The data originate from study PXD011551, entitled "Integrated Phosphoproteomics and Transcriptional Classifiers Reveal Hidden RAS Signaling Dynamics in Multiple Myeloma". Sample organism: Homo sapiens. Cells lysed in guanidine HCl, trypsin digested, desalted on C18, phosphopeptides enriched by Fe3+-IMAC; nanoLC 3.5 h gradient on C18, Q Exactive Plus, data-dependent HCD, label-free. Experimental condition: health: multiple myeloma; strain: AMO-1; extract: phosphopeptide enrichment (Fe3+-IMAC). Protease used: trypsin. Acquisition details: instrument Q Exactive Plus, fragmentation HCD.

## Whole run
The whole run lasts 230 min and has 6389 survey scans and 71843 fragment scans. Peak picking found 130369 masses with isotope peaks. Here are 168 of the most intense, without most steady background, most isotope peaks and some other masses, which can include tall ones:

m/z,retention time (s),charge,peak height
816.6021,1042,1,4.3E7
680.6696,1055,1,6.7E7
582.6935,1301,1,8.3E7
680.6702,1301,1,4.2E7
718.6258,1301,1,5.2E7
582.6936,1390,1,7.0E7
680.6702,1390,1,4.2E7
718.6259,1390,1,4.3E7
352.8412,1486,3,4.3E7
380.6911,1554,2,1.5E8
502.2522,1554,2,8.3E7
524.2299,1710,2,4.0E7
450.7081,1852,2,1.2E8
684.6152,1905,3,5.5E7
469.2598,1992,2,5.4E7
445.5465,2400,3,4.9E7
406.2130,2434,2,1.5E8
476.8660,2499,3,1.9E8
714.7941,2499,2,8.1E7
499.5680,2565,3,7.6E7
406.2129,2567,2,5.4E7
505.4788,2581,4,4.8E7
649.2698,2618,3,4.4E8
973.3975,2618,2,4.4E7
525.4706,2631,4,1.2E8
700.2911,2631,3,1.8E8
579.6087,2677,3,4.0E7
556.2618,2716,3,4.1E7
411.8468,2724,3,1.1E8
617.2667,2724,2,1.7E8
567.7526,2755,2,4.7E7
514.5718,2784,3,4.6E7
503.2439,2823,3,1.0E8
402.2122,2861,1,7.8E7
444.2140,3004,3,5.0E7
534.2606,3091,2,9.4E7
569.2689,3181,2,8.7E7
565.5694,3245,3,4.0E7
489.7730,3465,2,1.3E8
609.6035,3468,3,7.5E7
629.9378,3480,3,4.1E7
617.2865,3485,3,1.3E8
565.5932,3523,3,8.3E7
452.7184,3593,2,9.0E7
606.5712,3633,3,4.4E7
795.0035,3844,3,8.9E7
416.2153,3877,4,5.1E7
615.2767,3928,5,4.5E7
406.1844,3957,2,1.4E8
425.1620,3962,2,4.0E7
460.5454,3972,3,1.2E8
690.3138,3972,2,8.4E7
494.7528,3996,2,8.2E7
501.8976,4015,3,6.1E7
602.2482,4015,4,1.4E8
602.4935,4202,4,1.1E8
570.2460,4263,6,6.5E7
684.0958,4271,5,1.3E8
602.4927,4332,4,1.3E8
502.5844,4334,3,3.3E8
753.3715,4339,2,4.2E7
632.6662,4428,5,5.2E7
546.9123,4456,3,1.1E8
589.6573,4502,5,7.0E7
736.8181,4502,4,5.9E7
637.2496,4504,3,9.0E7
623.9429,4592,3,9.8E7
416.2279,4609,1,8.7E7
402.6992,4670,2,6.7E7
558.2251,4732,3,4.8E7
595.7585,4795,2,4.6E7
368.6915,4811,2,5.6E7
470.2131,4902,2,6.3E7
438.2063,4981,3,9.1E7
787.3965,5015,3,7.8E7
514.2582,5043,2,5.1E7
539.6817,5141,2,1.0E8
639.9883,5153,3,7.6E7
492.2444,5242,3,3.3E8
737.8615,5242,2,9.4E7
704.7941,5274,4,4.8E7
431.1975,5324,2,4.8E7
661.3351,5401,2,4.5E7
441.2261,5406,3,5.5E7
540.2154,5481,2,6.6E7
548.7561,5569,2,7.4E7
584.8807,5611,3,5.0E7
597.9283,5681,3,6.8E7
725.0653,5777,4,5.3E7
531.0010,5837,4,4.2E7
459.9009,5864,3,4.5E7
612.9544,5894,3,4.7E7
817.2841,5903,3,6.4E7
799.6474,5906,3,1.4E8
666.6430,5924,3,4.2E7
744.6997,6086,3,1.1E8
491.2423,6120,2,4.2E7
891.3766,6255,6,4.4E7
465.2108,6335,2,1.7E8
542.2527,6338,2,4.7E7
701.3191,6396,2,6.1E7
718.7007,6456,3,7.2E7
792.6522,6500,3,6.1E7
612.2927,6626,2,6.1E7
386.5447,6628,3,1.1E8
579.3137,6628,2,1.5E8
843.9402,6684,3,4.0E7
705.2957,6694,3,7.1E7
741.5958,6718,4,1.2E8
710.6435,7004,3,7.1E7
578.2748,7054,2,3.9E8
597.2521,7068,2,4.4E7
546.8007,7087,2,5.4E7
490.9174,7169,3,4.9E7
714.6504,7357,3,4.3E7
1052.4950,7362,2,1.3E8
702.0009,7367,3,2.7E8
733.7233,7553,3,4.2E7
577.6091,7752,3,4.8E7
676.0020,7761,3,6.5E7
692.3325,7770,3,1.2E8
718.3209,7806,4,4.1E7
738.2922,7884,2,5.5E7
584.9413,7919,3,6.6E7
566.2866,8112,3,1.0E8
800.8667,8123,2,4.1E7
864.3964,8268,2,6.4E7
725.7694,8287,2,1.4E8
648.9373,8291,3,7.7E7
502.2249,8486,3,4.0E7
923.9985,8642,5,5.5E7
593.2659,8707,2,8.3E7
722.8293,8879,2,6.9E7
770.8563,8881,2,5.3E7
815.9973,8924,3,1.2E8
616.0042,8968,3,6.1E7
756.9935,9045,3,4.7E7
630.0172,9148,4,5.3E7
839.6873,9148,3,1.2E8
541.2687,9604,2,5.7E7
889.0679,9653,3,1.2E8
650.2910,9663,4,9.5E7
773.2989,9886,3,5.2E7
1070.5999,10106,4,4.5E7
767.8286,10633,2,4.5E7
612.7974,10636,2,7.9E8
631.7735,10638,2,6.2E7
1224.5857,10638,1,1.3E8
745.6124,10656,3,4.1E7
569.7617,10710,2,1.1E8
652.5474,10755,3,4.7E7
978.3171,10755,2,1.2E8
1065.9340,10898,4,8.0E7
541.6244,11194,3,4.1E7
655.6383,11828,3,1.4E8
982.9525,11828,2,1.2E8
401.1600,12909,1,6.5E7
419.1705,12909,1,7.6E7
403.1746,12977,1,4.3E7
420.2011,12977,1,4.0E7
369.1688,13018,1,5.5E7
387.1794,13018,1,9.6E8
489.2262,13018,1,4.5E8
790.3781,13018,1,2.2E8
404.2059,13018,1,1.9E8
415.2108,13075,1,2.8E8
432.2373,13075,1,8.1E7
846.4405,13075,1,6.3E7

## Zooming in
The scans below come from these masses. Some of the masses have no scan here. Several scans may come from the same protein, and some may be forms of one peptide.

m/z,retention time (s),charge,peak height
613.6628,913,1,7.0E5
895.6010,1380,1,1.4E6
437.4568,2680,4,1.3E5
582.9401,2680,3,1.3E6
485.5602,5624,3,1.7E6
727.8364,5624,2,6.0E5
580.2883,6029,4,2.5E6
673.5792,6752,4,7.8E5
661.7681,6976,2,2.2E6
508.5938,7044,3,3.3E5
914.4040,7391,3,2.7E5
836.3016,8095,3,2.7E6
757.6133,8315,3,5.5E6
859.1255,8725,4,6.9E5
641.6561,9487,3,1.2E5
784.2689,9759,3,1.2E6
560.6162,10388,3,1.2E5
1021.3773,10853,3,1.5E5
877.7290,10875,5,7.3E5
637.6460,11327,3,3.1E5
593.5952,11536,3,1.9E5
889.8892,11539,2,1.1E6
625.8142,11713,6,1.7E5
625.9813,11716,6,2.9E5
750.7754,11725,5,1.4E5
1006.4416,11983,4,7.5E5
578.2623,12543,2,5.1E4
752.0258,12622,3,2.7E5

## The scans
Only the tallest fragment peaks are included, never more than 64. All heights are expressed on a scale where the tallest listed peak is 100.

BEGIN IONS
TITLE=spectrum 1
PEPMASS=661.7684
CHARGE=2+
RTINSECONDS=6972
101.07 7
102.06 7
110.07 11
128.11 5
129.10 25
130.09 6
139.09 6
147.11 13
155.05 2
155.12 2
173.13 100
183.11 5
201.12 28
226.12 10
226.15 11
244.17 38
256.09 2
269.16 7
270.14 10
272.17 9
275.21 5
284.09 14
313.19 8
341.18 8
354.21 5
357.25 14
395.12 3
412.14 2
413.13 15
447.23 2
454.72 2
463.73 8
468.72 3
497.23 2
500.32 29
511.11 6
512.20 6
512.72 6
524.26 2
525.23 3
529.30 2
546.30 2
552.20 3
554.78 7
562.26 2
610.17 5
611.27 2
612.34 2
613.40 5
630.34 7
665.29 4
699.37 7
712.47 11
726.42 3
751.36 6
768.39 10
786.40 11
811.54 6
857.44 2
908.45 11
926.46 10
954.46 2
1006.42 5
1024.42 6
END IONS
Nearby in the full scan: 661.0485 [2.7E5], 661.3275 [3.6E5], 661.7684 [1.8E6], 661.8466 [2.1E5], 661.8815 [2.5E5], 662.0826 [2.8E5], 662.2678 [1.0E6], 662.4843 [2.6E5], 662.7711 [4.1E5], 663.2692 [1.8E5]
Possible sequences:
#1 TVS[Phospho]ASS[Phospho]TGDLPK, favoured
#2 TVS[Phospho]AS[Phospho]STGDLPK, outside chance
#3 TVS[Phospho]ASST[Phospho]GDLPK, outside chance
Fragment annotation, taking the likeliest candidate:
* 129.10 = y1-H2O
* 130.09 = y1-NH3
* 147.11 = y1
* 173.13 = a2
* 183.11 = b2-H2O
* 201.12 = b2
* 226.15 = y2-H2O
* 244.17 = y2
* 270.14 = b3-H3PO4
* 341.18 = b4-H3PO4
* 357.25 = y3
* 512.72 = y10-H3PO4++
* 529.30 = y5
* 562.26 = y11-H3PO4++
* 612.34 = y6-H2O
* 630.34 = y6
* 699.37 = y7-H3PO4
* 786.40 = y8-H3PO4
* 857.44 = y9-H3PO4
* 1024.42 = y10-H3PO4

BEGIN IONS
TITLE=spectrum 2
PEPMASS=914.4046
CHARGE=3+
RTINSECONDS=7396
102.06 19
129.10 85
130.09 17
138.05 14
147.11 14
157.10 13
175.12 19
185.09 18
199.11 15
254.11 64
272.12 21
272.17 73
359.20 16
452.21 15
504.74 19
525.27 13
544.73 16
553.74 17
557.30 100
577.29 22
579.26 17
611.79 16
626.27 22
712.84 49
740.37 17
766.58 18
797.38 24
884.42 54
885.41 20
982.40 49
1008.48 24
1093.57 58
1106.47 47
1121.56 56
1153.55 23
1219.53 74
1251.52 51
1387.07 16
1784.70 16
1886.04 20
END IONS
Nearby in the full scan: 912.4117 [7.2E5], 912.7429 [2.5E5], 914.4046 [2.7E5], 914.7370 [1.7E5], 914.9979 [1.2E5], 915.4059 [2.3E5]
Possible sequences:
#1 ATAS[Phospho]PRPSSGNIPSSPTASGGGS[Phospho]PTSPR, favoured
#2 AT[Phospho]ASPRPSSGNIPSSPTASGGGS[Phospho]PTSPR, outside chance
#3 ATASPRPS[Phospho]SGNIPSSPTASGGGS[Phospho]PTSPR, outside chance
#4 ATASPRPSS[Phospho]GNIPSSPTASGGGS[Phospho]PTSPR, outside chance
Fragment annotation, taking the likeliest candidate:
* 157.10 = int PS-CO
* 175.12 = y1
* 185.09 = int PS
* 199.11 = int PT
* 254.11 = int PSS-H2O
* 272.12 = int PSS
* 272.17 = y2
* 359.20 = y3
* 504.74 = b11-H3PO4++
* 525.27 = int PRPSS
* 544.73 = b11-H2O++
* 553.74 = b11++
* 557.30 = y5
* 577.29 = y13-H3PO4++
* 626.27 = y13++
* 712.84 = y16-H3PO4++
* 740.37 = y8-H3PO4
* 797.38 = y9-H3PO4
* 884.42 = y10-H3PO4
* 982.40 = y10
* 1008.48 = b11-H3PO4
* 1106.47 = b11
* 1121.56 = b12-H3PO4
* 1153.55 = y13-H3PO4
* 1219.53 = b12
* 1251.52 = y13

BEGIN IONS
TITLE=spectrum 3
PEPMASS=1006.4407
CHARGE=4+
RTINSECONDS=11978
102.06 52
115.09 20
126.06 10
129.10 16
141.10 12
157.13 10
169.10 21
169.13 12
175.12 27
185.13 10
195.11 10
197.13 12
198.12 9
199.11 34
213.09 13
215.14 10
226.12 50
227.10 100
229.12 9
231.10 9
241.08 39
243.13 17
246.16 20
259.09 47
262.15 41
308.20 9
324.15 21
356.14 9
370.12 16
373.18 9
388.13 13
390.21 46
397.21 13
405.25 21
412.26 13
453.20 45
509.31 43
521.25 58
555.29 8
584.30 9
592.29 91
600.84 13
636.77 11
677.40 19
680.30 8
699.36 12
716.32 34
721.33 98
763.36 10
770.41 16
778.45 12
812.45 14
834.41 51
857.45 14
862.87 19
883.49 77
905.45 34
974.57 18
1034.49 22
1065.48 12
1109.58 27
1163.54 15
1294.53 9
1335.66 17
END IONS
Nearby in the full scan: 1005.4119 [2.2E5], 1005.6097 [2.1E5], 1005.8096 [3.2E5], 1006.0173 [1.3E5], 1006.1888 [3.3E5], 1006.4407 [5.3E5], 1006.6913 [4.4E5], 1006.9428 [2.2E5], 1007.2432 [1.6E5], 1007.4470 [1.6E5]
Possible sequences:
#1 APSKVTDALPEPEPPGAMAAS[Phospho]EDEEEEEEALEAMQSR with an M+2 precursor, probable
Fragment annotation:
* 102.06 = immonium E
* 141.10 = a2
* 157.13 = int AL-CO
* 169.10 = b2
* 175.12 = y1
* 185.13 = int AL
* 195.11 = int PP
* 199.11 = int PE-CO
* 215.14 = int LE-CO
* 226.12 = int PGA
* 227.10 = int PE
* 231.10 = int EE-CO
* 241.08 = int EE-H2O
* 243.13 = int LE
* 259.09 = int EE
* 262.15 = y2
* 324.15 = int PEP
* 356.14 = int EPE
* 370.12 = int EEE-H2O
* 373.18 = y3-NH3
* 388.13 = int EEE
* 390.21 = y3
* 397.21 = int DALP
* 412.26 = int PSKV
* 453.20 = int PEPE
* 521.25 = y4
* 555.29 = b11++
* 592.29 = y5
* 699.36 = b7
* 721.33 = y6
* 770.41 = b8
* 834.41 = y7
* 883.49 = b9
* 905.45 = y8
* 1034.49 = y9
* 1109.58 = b11
* 1163.54 = y10

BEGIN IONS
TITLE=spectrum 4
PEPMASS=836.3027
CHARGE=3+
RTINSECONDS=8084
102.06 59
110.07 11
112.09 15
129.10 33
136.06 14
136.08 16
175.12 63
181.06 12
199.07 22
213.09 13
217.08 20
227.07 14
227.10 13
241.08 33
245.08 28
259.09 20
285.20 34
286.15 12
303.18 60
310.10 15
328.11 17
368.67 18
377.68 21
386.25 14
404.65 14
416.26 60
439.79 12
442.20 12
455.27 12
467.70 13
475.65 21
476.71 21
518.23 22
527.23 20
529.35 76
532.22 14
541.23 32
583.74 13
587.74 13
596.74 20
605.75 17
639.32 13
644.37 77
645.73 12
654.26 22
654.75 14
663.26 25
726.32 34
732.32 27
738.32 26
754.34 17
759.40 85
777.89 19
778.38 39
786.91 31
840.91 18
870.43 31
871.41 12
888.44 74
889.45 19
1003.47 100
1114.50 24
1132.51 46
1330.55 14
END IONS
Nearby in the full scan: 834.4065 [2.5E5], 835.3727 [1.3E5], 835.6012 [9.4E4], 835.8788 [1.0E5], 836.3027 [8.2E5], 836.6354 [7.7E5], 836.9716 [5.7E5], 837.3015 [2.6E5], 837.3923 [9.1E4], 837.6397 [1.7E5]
Possible sequences:
#1 RKTS[Phospho]S[Phospho]DDES[Phospho]EEDEDDLLQR, favoured
#2 RKT[Phospho]SS[Phospho]DDES[Phospho]EEDEDDLLQR, outside chance
Fragment annotation, taking the likeliest candidate:
* 102.06 = immonium E
* 112.09 = immonium R-NH3
* 175.12 = y1
* 217.08 = int DE-CO
* 227.07 = int DE-H2O
* 241.08 = int EE-H2O
* 245.08 = int DE
* 259.09 = int EE
* 285.20 = b2
* 286.15 = y2-NH3
* 303.18 = y2
* 386.25 = b3
* 416.26 = y3
* 455.27 = b4-H3PO4
* 475.65 = b7++
* 529.35 = y4
* 644.37 = y5
* 759.40 = y6
* 870.43 = y7-H2O
* 871.41 = y7-NH3
* 888.44 = y7
* 1003.47 = y8
* 1114.50 = y9-H2O
* 1132.51 = y9

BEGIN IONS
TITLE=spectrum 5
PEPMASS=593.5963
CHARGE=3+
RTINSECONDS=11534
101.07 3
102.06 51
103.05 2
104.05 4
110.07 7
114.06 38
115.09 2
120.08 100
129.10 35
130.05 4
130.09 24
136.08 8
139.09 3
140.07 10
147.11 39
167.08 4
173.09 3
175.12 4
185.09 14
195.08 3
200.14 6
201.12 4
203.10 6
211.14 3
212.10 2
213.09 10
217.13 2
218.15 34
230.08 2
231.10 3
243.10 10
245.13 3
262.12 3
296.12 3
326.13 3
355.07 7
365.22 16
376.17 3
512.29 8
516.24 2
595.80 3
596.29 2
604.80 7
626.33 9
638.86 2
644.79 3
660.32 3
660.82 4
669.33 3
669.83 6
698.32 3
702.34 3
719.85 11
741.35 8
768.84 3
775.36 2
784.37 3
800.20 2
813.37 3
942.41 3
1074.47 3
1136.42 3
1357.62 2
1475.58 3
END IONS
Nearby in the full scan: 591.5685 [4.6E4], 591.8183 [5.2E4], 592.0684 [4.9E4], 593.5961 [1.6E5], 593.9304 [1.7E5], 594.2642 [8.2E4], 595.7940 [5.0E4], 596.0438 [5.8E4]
Possible sequences:
#1 [Acetyl]-AETEERS[Phospho]LDNFFAK, probable
Fragment annotation:
* 102.06 = immonium E
* 114.06 = b1
* 120.08 = immonium F
* 129.10 = y1-H2O
* 130.09 = y1-NH3
* 147.11 = y1
* 200.14 = y2-H2O
* 201.12 = y2-NH3
* 203.10 = int ET-CO
* 213.09 = int ET-H2O
* 218.15 = y2
* 230.08 = int DN
* 231.10 = int ET
* 243.10 = b2
* 262.12 = int NF
* 326.13 = b3-H2O
* 365.22 = y3
* 512.29 = y4
* 516.24 = int TEER
* 604.80 = y10-H3PO4++
* 626.33 = y5
* 644.79 = y10-H2O++
* 669.33 = y11-H3PO4++
* 719.85 = y12-H3PO4++
* 741.35 = y6
* 768.84 = y12++
* 784.37 = y13-H3PO4++
* 1136.42 = b9-NH3

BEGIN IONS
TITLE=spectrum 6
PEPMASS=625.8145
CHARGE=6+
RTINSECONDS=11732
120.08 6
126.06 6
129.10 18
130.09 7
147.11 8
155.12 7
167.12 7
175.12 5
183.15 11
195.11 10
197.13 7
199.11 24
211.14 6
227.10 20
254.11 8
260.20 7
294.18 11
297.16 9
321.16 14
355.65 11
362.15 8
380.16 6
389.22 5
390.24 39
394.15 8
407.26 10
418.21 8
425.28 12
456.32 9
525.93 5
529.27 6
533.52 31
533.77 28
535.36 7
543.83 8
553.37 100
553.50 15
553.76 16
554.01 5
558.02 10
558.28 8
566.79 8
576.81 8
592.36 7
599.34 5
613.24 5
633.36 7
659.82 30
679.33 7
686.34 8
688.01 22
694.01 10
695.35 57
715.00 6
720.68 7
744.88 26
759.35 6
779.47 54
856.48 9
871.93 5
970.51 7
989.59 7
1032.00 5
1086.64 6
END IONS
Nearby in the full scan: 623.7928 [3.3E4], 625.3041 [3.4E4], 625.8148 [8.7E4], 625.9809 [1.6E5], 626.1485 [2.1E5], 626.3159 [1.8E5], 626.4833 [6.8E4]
Possible sequences:
#1 KPSKYPLC[Carbamidomethyl]SADAAVSTT[Phospho]PPGS[Phospho]PPPPPPLPEPPVLK, uncertain
#2 KPSKYPLC[Carbamidomethyl]SADAAVST[Phospho]TPPGS[Phospho]PPPPPPLPEPPVLK, outside chance
#3 KPSKYPLC[Carbamidomethyl]SADAAVS[Phospho]TTPPGS[Phospho]PPPPPPLPEPPVLK, outside chance
#4 KPSKYPLC[Carbamidomethyl]SADAAVST[Phospho]T[Phospho]PPGSPPPPPPLPEPPVLK, outside chance
Fragment annotation, taking the likeliest candidate:
* 129.10 = y1-H2O
* 130.09 = y1-NH3
* 147.11 = y1
* 167.12 = int PP-CO
* 183.15 = int PL-CO
* 195.11 = int PP
* 197.13 = int PV
* 199.11 = int PE-CO
* 211.14 = int PL
* 227.10 = int PE
* 260.20 = y2
* 294.18 = int PPV
* 389.22 = int KYP
* 390.24 = y7++
* 407.26 = int PPVL
* 456.32 = y4
* 525.93 = b15+++
* 543.83 = y10++
* 553.37 = y5
* 558.28 = b10-NH3++
* 566.79 = b10++
* 592.36 = y11++
* 613.24 = int PPGS[Phospho]PP
* 633.36 = int PEPPVL
* 659.82 = b12++
* 686.34 = b13-H2O++
* 695.35 = b13++
* 744.88 = b14++
* 779.47 = y7
* 1086.64 = y10

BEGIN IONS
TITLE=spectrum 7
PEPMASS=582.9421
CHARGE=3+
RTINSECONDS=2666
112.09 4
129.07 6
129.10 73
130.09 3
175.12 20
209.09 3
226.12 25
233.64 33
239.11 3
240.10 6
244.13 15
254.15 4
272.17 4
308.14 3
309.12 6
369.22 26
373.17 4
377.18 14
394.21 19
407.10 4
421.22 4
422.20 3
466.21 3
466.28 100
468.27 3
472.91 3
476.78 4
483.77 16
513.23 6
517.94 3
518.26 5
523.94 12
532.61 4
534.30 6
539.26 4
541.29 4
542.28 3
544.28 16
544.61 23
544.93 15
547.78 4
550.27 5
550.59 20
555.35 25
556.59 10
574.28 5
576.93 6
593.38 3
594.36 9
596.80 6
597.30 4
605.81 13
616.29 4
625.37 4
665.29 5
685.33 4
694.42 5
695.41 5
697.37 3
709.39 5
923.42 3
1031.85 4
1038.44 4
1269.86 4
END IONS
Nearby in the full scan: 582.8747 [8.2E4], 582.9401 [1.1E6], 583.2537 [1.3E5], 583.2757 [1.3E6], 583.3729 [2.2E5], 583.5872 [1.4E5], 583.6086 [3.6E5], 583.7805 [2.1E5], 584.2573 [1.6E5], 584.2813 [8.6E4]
Possible sequences:
#1 QQS[Phospho]IEDKEDKPPPR, secure
Fragment annotation:
* 112.09 = immonium R-NH3
* 175.12 = y1
* 233.64 = y4++
* 239.11 = b2-H2O
* 240.10 = b2-NH3
* 272.17 = y2
* 369.22 = y3
* 373.17 = int EDK
* 407.10 = b3-NH3
* 466.28 = y4
* 483.77 = y8++
* 541.29 = y9++
* 576.93 = precursor-H2O+++
* 594.36 = y5
* 596.80 = y10-H2O++
* 597.30 = y10-NH3++
* 605.81 = y10++
* 709.39 = y6

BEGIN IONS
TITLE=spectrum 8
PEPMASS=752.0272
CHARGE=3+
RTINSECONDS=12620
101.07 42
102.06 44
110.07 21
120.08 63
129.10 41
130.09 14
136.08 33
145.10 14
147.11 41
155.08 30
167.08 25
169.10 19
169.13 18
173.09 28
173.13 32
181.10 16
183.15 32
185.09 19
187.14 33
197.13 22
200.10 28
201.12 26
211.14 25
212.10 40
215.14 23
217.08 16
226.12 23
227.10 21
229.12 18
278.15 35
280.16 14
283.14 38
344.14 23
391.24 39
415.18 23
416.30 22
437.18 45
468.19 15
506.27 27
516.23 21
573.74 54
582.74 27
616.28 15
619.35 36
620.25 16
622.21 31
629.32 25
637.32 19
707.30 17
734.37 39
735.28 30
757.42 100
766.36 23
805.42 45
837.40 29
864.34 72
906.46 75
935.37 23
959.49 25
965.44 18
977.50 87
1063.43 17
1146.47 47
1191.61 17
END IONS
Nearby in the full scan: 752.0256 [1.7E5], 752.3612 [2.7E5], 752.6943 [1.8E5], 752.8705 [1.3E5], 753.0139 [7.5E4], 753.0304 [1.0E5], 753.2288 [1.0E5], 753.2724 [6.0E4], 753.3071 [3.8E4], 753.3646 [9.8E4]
Possible sequences:
#1 VPT[Phospho]DEIEAQTLATADLDLMK, probable
Fragment annotation:
* 101.07 = immonium Q
* 102.06 = immonium E
* 129.10 = y1-H2O
* 130.09 = y1-NH3
* 145.10 = int AT-CO
* 147.11 = y1
* 155.08 = int AT-H2O
* 169.13 = a2
* 173.09 = int AT
* 187.14 = int TL-CO
* 197.13 = b2
* 200.10 = int AQ
* 201.12 = int DL-CO
* 215.14 = int TL
* 229.12 = int DL
* 278.15 = y2
* 280.16 = b3-H3PO4
* 344.14 = int DLD
* 391.24 = y3
* 415.18 = int ADLD
* 506.27 = y4
* 619.35 = y5
* 622.21 = b5
* 637.32 = b6-H3PO4
* 707.30 = a6
* 734.37 = y6
* 735.28 = b6
* 766.36 = b7-H3PO4
* 805.42 = y7
* 837.40 = b8-H3PO4
* 864.34 = b7
* 906.46 = y8
* 935.37 = b8
* 959.49 = y9-H2O
* 965.44 = b9-H3PO4
* 977.50 = y9
* 1063.43 = b9
* 1146.47 = b10-H2O
* 1191.61 = y11

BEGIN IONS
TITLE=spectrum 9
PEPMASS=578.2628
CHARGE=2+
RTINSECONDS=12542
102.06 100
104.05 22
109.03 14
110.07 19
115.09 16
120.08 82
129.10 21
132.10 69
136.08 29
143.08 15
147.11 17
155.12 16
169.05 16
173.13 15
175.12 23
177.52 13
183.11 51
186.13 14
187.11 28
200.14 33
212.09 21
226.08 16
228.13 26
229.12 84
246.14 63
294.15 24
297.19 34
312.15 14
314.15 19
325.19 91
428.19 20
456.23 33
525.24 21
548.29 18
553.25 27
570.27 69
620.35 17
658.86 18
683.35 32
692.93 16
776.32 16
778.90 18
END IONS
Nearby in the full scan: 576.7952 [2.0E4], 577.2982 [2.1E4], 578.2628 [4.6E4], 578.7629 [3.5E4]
Possible sequences: no confident match

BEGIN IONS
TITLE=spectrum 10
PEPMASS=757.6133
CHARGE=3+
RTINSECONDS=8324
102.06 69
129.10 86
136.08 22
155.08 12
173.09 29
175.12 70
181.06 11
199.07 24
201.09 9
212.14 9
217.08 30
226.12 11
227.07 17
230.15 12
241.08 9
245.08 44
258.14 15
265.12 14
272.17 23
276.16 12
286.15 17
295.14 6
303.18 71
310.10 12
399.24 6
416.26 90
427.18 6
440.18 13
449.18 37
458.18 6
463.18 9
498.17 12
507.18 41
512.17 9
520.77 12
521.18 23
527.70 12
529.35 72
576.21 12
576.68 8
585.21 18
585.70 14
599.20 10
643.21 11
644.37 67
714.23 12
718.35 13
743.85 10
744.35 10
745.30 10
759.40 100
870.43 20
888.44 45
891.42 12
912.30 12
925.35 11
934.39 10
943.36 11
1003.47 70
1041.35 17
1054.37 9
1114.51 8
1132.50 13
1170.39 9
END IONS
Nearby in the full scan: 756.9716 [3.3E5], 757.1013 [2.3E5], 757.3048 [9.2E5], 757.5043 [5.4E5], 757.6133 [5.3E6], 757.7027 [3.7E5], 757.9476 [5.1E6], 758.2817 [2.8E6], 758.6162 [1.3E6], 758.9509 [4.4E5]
Possible sequences:
#1 KTS[Phospho]SDDES[Phospho]EEDEDDLLQR, uncertain
#2 KTSS[Phospho]DDES[Phospho]EEDEDDLLQR, outside chance
Fragment annotation, taking the likeliest candidate:
* 102.06 = immonium E
* 175.12 = y1
* 212.14 = b2-H2O
* 217.08 = int DE-CO
* 227.07 = int DE-H2O
* 230.15 = b2
* 245.08 = int DE
* 286.15 = y2-NH3
* 303.18 = y2
* 399.24 = y3-NH3
* 416.26 = y3
* 521.18 = b9-H3PO4++
* 529.35 = y4
* 599.20 = b5
* 643.21 = b11-H3PO4++
* 644.37 = y5
* 714.23 = b6
* 745.30 = b7-H3PO4
* 759.40 = y6
* 870.43 = y7-H2O
* 888.44 = y7
* 912.30 = b8-H3PO4
* 1003.47 = y8
* 1041.35 = b9-H3PO4
* 1170.39 = b10-H3PO4

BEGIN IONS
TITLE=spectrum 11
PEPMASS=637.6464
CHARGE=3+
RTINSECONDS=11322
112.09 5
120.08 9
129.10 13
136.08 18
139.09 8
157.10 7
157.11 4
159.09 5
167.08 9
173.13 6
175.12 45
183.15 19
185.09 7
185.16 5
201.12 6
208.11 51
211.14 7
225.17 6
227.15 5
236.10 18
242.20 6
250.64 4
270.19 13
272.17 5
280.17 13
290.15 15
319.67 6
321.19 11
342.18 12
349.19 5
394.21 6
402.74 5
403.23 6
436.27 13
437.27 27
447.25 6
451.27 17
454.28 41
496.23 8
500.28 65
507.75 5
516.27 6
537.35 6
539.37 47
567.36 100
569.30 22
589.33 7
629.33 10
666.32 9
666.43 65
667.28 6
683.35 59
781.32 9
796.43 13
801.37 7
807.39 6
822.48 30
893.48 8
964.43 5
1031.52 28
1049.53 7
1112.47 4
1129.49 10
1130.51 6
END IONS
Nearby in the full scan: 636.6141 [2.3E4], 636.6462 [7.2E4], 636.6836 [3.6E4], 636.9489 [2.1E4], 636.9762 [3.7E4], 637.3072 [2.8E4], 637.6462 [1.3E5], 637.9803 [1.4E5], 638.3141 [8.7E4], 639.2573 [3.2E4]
Possible sequences:
#1 RIPSIVSS[Phospho]PLNS[Phospho]PLDR, favoured
#2 RIPSIVS[Phospho]SPLNS[Phospho]PLDR, outside chance
Fragment annotation, taking the likeliest candidate:
* 112.09 = immonium R-NH3
* 157.10 = int PS-CO
* 157.11 = y1-H2O
* 167.08 = int PS-H2O
* 173.13 = int SI-CO
* 175.12 = y1
* 183.15 = int IP-CO
* 185.09 = int PS
* 201.12 = int SI
* 211.14 = int IP
* 242.20 = a2
* 250.64 = y4++
* 270.19 = b2
* 290.15 = y2
* 342.18 = y6-H3PO4++
* 403.23 = y3
* 436.27 = b4-H2O
* 447.25 = y8-H3PO4++
* 454.28 = b4
* 496.23 = y8++
* 500.28 = y4
* 539.37 = a5
* 567.36 = b5
* 569.30 = y5-H3PO4
* 666.43 = b6
* 667.28 = y5
* 683.35 = y6-H3PO4
* 781.32 = y6
* 796.43 = y7-H3PO4
* 822.48 = b8-H3PO4
* 893.48 = y8-H3PO4

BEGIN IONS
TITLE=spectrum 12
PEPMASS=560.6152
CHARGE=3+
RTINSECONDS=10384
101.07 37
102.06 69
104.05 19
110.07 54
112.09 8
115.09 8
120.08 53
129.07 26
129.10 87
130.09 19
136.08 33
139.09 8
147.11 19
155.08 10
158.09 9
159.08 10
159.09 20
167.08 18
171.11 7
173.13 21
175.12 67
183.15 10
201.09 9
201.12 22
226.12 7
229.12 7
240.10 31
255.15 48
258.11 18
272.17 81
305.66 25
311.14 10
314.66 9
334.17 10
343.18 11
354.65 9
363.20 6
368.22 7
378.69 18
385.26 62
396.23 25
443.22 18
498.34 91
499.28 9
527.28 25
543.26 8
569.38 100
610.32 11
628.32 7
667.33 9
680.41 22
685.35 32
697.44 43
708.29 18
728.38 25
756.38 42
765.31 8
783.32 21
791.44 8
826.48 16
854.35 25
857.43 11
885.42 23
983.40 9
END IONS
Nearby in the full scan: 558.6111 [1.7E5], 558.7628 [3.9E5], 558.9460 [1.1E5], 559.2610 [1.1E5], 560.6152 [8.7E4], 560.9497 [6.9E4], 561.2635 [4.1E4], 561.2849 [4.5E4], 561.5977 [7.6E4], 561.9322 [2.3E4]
Possible sequences:
#1 RIGS[Phospho]MTGAEQALLPR, secure
Fragment annotation:
* 101.07 = immonium Q
* 102.06 = immonium E
* 104.05 = immonium M
* 112.09 = immonium R-NH3
* 129.07 = int GA
* 158.09 = y1-NH3
* 159.08 = int TG
* 171.11 = int IG
* 175.12 = y1
* 201.09 = int AE
* 240.10 = int EQ-H2O
* 255.15 = y2-NH3
* 258.11 = int EQ
* 272.17 = y2
* 314.66 = b6-H3PO4++
* 343.18 = b7-H3PO4++
* 354.65 = b6-H2O++
* 368.22 = y3-NH3
* 378.69 = b8-H3PO4++
* 385.26 = y3
* 396.23 = b4-H3PO4
* 443.22 = b9-H3PO4++
* 498.34 = y4
* 527.28 = b5-H3PO4
* 569.38 = y5
* 628.32 = b6-H3PO4
* 680.41 = y6-NH3
* 685.35 = b7-H3PO4
* 697.44 = y6
* 708.29 = b6-H2O
* 756.38 = b8-H3PO4
* 765.31 = b7-H2O
* 783.32 = b7
* 826.48 = y7
* 854.35 = b8
* 885.42 = b9-H3PO4
* 983.40 = b9

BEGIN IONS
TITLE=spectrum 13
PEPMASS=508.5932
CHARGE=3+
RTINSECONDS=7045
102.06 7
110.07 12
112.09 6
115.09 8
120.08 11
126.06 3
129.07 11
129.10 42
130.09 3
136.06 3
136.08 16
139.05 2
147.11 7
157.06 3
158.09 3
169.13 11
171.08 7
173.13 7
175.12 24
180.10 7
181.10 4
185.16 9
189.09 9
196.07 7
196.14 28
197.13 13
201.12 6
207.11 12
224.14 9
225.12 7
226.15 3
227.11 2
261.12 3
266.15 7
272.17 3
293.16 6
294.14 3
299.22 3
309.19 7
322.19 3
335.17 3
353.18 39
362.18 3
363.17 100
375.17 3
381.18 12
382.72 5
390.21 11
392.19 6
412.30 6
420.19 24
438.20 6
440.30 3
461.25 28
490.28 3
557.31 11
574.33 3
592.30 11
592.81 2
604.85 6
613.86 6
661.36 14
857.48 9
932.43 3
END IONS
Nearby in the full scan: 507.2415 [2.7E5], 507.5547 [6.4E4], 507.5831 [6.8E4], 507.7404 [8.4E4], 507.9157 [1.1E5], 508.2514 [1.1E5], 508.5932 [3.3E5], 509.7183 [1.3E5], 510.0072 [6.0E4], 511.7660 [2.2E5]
Possible sequences:
#1 LM[Oxidation]T[Phospho]PKPVSIATNR, secure
Fragment annotation:
* 112.09 = immonium R-NH3
* 158.09 = y1-NH3
* 175.12 = y1
* 197.13 = b2-CH4SO
* 261.12 = b2
* 390.21 = y3
* 461.25 = y4
* 574.33 = y5
* 661.36 = y6
* 857.48 = y8
* 932.43 = b8-H2O

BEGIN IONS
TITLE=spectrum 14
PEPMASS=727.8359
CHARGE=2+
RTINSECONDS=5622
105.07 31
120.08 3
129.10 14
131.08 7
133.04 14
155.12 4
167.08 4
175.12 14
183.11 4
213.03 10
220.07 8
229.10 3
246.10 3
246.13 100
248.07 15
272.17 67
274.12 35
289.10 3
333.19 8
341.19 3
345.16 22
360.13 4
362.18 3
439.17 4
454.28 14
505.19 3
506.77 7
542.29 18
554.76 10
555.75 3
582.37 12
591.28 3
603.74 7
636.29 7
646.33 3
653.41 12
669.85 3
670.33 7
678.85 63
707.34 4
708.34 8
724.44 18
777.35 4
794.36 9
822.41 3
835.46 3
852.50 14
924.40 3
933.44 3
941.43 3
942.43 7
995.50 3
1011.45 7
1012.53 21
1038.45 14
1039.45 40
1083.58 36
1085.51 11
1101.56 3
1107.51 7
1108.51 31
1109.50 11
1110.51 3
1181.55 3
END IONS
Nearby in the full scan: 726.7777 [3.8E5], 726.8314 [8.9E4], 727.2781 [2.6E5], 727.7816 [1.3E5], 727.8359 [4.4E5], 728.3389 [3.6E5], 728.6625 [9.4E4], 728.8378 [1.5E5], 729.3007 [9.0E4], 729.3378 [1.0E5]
Possible sequences:
#1 C[Carbamidomethyl]IAC[Carbamidomethyl]QAAKLS[Phospho]PR, secure
Fragment annotation:
* 133.04 = a1
* 175.12 = y1
* 246.13 = a2
* 272.17 = y2
* 274.12 = b2
* 289.10 = int C[Carbamidomethyl]Q
* 345.16 = b3
* 360.13 = int AC[Carbamidomethyl]Q
* 439.17 = y3
* 454.28 = y4-H3PO4
* 505.19 = b4
* 506.77 = y9-H3PO4++
* 542.29 = y10-H3PO4++
* 555.75 = y9++
* 582.37 = y5-H3PO4
* 591.28 = y10++
* 653.41 = y6-H3PO4
* 678.85 = precursor-H3PO4++
* 724.44 = y7-H3PO4
* 852.50 = y8-H3PO4
* 1012.53 = y9-H3PO4
* 1083.58 = y10-H3PO4
* 1085.51 = b10-H3PO4
* 1110.51 = y9
* 1181.55 = y10

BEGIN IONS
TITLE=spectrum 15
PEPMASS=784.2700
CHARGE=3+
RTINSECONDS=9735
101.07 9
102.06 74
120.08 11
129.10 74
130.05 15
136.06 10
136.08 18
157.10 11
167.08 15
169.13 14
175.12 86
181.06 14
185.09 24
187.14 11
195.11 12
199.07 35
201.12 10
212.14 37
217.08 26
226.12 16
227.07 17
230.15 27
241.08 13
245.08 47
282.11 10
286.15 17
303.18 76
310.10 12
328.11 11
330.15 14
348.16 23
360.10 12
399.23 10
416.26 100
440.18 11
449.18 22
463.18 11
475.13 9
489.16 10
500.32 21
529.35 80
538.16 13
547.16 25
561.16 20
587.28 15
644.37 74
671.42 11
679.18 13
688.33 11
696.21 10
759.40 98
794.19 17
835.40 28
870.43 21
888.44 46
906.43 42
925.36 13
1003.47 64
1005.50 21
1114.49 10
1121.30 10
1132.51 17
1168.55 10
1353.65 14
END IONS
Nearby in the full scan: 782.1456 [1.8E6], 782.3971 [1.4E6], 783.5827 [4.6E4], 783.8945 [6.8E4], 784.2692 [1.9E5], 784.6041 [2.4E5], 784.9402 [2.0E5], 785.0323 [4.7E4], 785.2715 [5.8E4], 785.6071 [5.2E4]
Possible sequences:
#1 KTS[Phospho]S[Phospho]DDES[Phospho]EEDEDDLLQR, favoured
#2 KT[Phospho]S[Phospho]SDDES[Phospho]EEDEDDLLQR, outside chance
#3 KT[Phospho]SS[Phospho]DDES[Phospho]EEDEDDLLQR, outside chance
Fragment annotation, taking the likeliest candidate:
* 101.07 = immonium Q
* 102.06 = immonium E
* 175.12 = y1
* 212.14 = b2-H2O
* 217.08 = int DE-CO
* 227.07 = int DE-H2O
* 230.15 = b2
* 245.08 = int DE
* 286.15 = y2-NH3
* 303.18 = y2
* 360.10 = int DDE
* 399.23 = y3-NH3
* 416.26 = y3
* 475.13 = int DEDD
* 529.35 = y4
* 561.16 = b9-H3PO4++
* 644.37 = y5
* 679.18 = b5
* 759.40 = y6
* 794.19 = b6
* 870.43 = y7-H2O
* 888.44 = y7
* 1003.47 = y8
* 1114.49 = y9-H2O
* 1121.30 = b9-H3PO4
* 1132.51 = y9

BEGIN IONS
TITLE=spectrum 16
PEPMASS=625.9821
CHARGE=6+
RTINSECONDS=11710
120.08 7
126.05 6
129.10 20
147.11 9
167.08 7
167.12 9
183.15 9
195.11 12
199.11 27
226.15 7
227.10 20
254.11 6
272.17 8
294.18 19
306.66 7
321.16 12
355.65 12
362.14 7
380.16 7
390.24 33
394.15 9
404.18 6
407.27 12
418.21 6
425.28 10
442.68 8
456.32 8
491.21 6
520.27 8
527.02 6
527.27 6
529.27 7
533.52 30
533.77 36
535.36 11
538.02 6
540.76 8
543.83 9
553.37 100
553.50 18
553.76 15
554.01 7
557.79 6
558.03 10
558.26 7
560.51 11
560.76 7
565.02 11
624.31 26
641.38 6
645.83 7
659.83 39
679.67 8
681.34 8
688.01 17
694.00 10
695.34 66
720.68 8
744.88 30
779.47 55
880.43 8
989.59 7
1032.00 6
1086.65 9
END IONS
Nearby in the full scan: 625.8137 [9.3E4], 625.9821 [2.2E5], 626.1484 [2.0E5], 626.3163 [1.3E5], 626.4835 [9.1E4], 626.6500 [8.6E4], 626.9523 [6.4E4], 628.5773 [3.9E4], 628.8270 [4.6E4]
Possible sequences:
#1 KPSKYPLC[Carbamidomethyl]SADAAVSTT[Phospho]PPGS[Phospho]PPPPPPLPEPPVLK with an M+1 precursor, uncertain
#2 KPSKYPLC[Carbamidomethyl]SADAAVS[Phospho]TTPPGS[Phospho]PPPPPPLPEPPVLK with an M+1 precursor, outside chance
#3 KPSKYPLC[Carbamidomethyl]SADAAVST[Phospho]TPPGS[Phospho]PPPPPPLPEPPVLK with an M+1 precursor, outside chance
Fragment annotation, taking the likeliest candidate:
* 129.10 = y1-H2O
* 147.11 = y1
* 167.12 = int PP-CO
* 195.11 = int PP
* 199.11 = int PE-CO
* 226.15 = b2
* 227.10 = int PE
* 294.18 = int PPV
* 390.24 = y7++
* 407.27 = int PPVL
* 456.32 = y4
* 543.83 = y10++
* 553.37 = y5
* 557.79 = b10-H2O++
* 624.31 = b11++
* 659.83 = b12++
* 695.34 = b13++
* 744.88 = b14++
* 779.47 = y7
* 880.43 = b17-H3PO4++
* 1086.65 = y10

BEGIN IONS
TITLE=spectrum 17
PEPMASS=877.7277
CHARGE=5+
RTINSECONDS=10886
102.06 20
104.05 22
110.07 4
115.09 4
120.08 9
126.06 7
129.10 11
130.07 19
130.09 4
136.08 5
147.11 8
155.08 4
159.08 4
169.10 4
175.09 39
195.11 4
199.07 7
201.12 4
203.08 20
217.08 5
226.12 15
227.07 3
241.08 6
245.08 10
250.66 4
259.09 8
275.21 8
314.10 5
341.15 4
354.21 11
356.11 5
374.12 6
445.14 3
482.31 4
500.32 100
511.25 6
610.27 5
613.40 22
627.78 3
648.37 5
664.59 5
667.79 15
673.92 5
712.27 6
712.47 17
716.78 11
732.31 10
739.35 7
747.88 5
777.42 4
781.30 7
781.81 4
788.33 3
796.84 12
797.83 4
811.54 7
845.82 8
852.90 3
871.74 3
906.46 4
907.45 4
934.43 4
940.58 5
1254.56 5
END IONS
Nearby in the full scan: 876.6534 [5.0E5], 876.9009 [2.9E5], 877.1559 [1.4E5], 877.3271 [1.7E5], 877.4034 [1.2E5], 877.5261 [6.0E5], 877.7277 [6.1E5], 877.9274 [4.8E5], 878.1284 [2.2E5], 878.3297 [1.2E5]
Possible sequences: unknown

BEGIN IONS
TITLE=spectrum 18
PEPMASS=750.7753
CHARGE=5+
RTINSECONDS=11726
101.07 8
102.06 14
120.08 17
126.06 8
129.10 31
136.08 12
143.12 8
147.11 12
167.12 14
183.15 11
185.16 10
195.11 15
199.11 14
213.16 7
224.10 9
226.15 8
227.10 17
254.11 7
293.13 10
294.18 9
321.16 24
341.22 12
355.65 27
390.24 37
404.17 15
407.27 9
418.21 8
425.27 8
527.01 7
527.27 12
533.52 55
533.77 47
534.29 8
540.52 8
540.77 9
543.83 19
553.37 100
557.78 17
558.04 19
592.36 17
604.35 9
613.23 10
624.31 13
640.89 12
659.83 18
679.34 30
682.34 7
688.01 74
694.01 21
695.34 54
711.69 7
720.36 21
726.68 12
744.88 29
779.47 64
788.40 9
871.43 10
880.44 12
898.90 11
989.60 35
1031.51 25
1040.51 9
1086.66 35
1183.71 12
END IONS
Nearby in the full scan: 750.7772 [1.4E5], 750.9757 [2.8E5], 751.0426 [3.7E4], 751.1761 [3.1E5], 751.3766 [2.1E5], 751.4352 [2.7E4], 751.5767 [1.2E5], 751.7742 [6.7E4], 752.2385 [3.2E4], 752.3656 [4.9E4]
Possible sequences:
#1 KPSKYPLC[Carbamidomethyl]SADAAVSTT[Phospho]PPGS[Phospho]PPPPPPLPEPPVLK, favoured
#2 KPSKYPLC[Carbamidomethyl]SADAAVST[Phospho]TPPGS[Phospho]PPPPPPLPEPPVLK, outside chance
Fragment annotation, taking the likeliest candidate:
* 102.06 = immonium E
* 129.10 = y1-H2O
* 136.08 = immonium Y
* 147.11 = y1
* 167.12 = int PP-CO
* 185.16 = int VL-CO
* 195.11 = int PP
* 199.11 = int PE-CO
* 213.16 = int VL
* 226.15 = b2
* 227.10 = int PE
* 294.18 = int PPV
* 390.24 = y7++
* 407.27 = int PPVL
* 543.83 = y10++
* 553.37 = y5
* 557.78 = b10-H2O++
* 592.36 = y11++
* 604.35 = b5
* 624.31 = b11++
* 640.89 = y12++
* 659.83 = b12++
* 695.34 = b13++
* 744.88 = b14++
* 779.47 = y7
* 788.40 = b15++
* 880.44 = b17-H3PO4++
* 989.60 = y9
* 1086.66 = y10
* 1183.71 = y11

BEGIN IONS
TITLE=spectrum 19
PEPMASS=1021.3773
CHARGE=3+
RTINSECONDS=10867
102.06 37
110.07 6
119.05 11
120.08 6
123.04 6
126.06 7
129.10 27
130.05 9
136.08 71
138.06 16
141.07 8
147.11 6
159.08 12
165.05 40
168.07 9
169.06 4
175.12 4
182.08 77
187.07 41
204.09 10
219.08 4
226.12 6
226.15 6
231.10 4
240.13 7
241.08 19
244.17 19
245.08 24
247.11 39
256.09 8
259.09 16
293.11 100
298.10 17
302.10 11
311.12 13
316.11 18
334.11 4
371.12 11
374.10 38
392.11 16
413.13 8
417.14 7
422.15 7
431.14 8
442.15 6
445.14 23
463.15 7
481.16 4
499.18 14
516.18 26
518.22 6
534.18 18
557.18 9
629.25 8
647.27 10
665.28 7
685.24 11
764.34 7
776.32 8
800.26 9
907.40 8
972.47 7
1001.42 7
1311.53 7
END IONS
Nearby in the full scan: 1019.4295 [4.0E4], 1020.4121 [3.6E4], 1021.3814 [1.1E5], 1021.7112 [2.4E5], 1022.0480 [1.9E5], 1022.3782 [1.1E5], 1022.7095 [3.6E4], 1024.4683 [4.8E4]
Possible sequences:
#1 EDM[Oxidation]AALEKDYEEVGADS[Phospho]ADGEDEGEEY, favoured
#2 EDM[Oxidation]AALEKDY[Phospho]EEVGADSADGEDEGEEY, outside chance
Fragment annotation, taking the likeliest candidate:
* 102.06 = a1
* 136.08 = immonium Y
* 159.08 = int AD-CO
* 182.08 = y1
* 187.07 = int AD
* 219.08 = int M[Oxidation]A
* 231.10 = int EE-CO
* 241.08 = int EE-H2O
* 245.08 = b2
* 259.09 = int EE
* 293.11 = y2-H2O
* 298.10 = int EGE-H2O
* 302.10 = int DGE
* 311.12 = y2
* 316.11 = int EGE
* 334.11 = int DM[Oxidation]A
* 374.10 = b3-H2O
* 392.11 = b3
* 422.15 = y3-H2O
* 431.14 = int GEDE
* 445.14 = b4-H2O
* 463.15 = b4
* 516.18 = b5-H2O
* 534.18 = b5
* 629.25 = b6-H2O
* 647.27 = b6
* 776.32 = b7
* 1001.42 = b9-H2O
* 1311.53 = b11

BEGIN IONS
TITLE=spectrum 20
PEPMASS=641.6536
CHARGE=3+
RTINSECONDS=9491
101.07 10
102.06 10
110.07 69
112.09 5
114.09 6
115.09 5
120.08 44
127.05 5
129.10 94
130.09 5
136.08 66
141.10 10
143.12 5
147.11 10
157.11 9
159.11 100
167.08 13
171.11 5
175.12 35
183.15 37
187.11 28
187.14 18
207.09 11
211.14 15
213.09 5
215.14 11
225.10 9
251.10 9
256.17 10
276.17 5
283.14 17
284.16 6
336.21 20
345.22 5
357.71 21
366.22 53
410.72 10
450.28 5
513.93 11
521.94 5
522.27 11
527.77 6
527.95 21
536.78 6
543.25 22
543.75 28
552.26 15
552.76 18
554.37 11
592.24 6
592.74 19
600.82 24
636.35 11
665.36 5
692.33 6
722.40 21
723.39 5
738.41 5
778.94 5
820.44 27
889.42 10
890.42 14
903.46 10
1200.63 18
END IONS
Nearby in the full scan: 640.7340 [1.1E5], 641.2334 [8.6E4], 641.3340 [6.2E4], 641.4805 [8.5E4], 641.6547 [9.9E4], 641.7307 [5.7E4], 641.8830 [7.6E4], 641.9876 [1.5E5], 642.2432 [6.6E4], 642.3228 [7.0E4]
Possible sequences:
#1 SVYFKPSLT[Phospho]PSGEFRK, probable
#2 SVYFKPS[Phospho]LTPSGEFRK, outside chance
Fragment annotation, taking the likeliest candidate:
* 102.06 = immonium E
* 112.09 = immonium R-NH3
* 120.08 = immonium F
* 129.10 = y1-H2O
* 130.09 = y1-NH3
* 136.08 = immonium Y
* 147.11 = y1
* 159.11 = a2
* 187.11 = b2
* 410.72 = y7++
* 450.28 = y3
* 543.25 = b9-H2O++
* 543.75 = b9-NH3++
* 552.26 = b9++
* 552.76 = b9++ M+1
* 600.82 = y11-H3PO4++
* 636.35 = y5
* 723.39 = y6
* 738.41 = y13-H3PO4++
* 820.44 = y7
* 903.46 = y8-H3PO4
* 1200.63 = y11-H3PO4

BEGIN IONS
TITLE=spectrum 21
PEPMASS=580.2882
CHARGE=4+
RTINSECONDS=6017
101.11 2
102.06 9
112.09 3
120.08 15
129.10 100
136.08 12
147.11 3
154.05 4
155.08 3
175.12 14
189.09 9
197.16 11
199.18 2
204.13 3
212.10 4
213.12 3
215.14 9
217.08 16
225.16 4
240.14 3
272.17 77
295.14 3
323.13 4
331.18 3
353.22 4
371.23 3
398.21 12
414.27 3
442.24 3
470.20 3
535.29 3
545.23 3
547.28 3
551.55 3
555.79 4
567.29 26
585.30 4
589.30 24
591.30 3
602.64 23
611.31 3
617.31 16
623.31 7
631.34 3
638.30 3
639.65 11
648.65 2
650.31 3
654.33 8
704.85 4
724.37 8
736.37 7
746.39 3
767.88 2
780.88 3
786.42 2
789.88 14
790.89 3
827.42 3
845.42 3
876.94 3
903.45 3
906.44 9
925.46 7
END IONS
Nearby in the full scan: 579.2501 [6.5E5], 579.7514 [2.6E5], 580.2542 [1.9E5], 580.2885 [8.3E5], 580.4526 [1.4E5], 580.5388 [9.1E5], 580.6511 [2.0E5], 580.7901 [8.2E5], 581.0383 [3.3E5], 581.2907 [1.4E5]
Possible sequences:
#1 KLEPGGFGEKPVRPGGGDTS[Phospho]PR, probable
#2 KLEPGGFGEKPVRPGGGDT[Phospho]SPR, outside chance
Fragment annotation, taking the likeliest candidate:
* 101.11 = a1
* 102.06 = immonium E
* 112.09 = immonium R-NH3
* 120.08 = immonium F
* 175.12 = y1
* 212.10 = int PGG
* 225.16 = b2-NH3
* 272.17 = y2
* 371.23 = b3
* 442.24 = y4-H3PO4
* 555.79 = precursor-H3PO4++++
* 589.30 = y12-H3PO4++
* 638.30 = y12++
* 746.39 = y15-H3PO4++
* 786.42 = b8
* 876.94 = y18-H3PO4++
* 925.46 = y19-H3PO4++

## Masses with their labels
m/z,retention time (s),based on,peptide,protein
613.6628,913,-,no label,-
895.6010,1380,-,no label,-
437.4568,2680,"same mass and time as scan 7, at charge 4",QQS[Phospho]IEDKEDKPPPR,PRRC2B
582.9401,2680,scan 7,QQS[Phospho]IEDKEDKPPPR,PRRC2B
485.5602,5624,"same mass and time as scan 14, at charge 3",C[Carbamidomethyl]IAC[Carbamidomethyl]QAAKLS[Phospho]PR,NUP153
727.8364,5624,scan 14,C[Carbamidomethyl]IAC[Carbamidomethyl]QAAKLS[Phospho]PR,NUP153
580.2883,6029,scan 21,KLEPGGFGEKPVRPGGGDTS[Phospho]PR (site uncertain),PRRC2B
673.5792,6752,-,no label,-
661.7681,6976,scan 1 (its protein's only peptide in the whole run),TVS[Phospho]ASS[Phospho]TGDLPK (site uncertain),SRPK2 (rests on one peptide)
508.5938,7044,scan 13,LM[Oxidation]T[Phospho]PKPVSIATNR,NUP153
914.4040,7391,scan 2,ATAS[Phospho]PRPSSGNIPSSPTASGGGS[Phospho]PTSPR (site uncertain),BIN2
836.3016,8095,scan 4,RKTS[Phospho]S[Phospho]DDES[Phospho]EEDEDDLLQR (site uncertain),UTP18
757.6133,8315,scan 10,KTS[Phospho]SDDES[Phospho]EEDEDDLLQR (site uncertain),UTP18
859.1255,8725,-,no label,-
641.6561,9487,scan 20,SVYFKPSLT[Phospho]PSGEFRK (site uncertain),NUP153
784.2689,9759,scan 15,KTS[Phospho]S[Phospho]DDES[Phospho]EEDEDDLLQR (site uncertain),UTP18
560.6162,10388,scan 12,RIGS[Phospho]MTGAEQALLPR,SLC4A2
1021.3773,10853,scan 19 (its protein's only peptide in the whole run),EDM[Oxidation]AALEKDYEEVGADS[Phospho]ADGEDEGEEY (site uncertain),TUBA1C (rests on one peptide)
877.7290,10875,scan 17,no label,-
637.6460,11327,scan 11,RIPSIVSS[Phospho]PLNS[Phospho]PLDR (site uncertain),NUP153
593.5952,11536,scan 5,[Acetyl]-AETEERS[Phospho]LDNFFAK,CDV3
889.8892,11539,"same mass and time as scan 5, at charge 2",[Acetyl]-AETEERS[Phospho]LDNFFAK,CDV3
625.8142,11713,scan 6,KPSKYPLC[Carbamidomethyl]SADAAVSTT[Phospho]PPGS[Phospho]PPPPPPLPEPPVLK (uncertain),"DIDO1, if the peptide is right"
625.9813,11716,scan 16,KPSKYPLC[Carbamidomethyl]SADAAVSTT[Phospho]PPGS[Phospho]PPPPPPLPEPPVLK with an M+1 precursor (uncertain),"DIDO1, if the peptide is right"
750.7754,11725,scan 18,KPSKYPLC[Carbamidomethyl]SADAAVSTT[Phospho]PPGS[Phospho]PPPPPPLPEPPVLK (uncertain),"DIDO1, if the peptide is right"
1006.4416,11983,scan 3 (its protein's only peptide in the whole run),APSKVTDALPEPEPPGAMAAS[Phospho]EDEEEEEEALEAMQSR with an M+2 precursor,CHMP3 (rests on one peptide)
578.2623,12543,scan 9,no label,-
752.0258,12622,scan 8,VPT[Phospho]DEIEAQTLATADLDLMK,SLC4A2

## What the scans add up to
- Scans 4, 10 and 15: 2 peptides of U3 small nucleolar RNA-associated protein 18 homolog (UTP18, Q9Y5J1). These scans cover residues 202-220 of its 556 residues.
- Scans 7 and 21: 2 peptides of Protein PRRC2B (PRRC2B, Q5JSZ5). These scans cover residues 478-491 and 1434-1455 of its 2229 residues.
- Scans 8 and 12: 2 peptides of Anion exchange protein 2 (SLC4A2, P04920). These scans cover residues 240-274 of its 1241 residues.
- Scans 11, 13, 14 and 20: 4 peptides of Nuclear pore complex protein Nup153 (NUP153, P49790). These scans cover residues 327-342, 367-395 and 678-689 of its 1475 residues.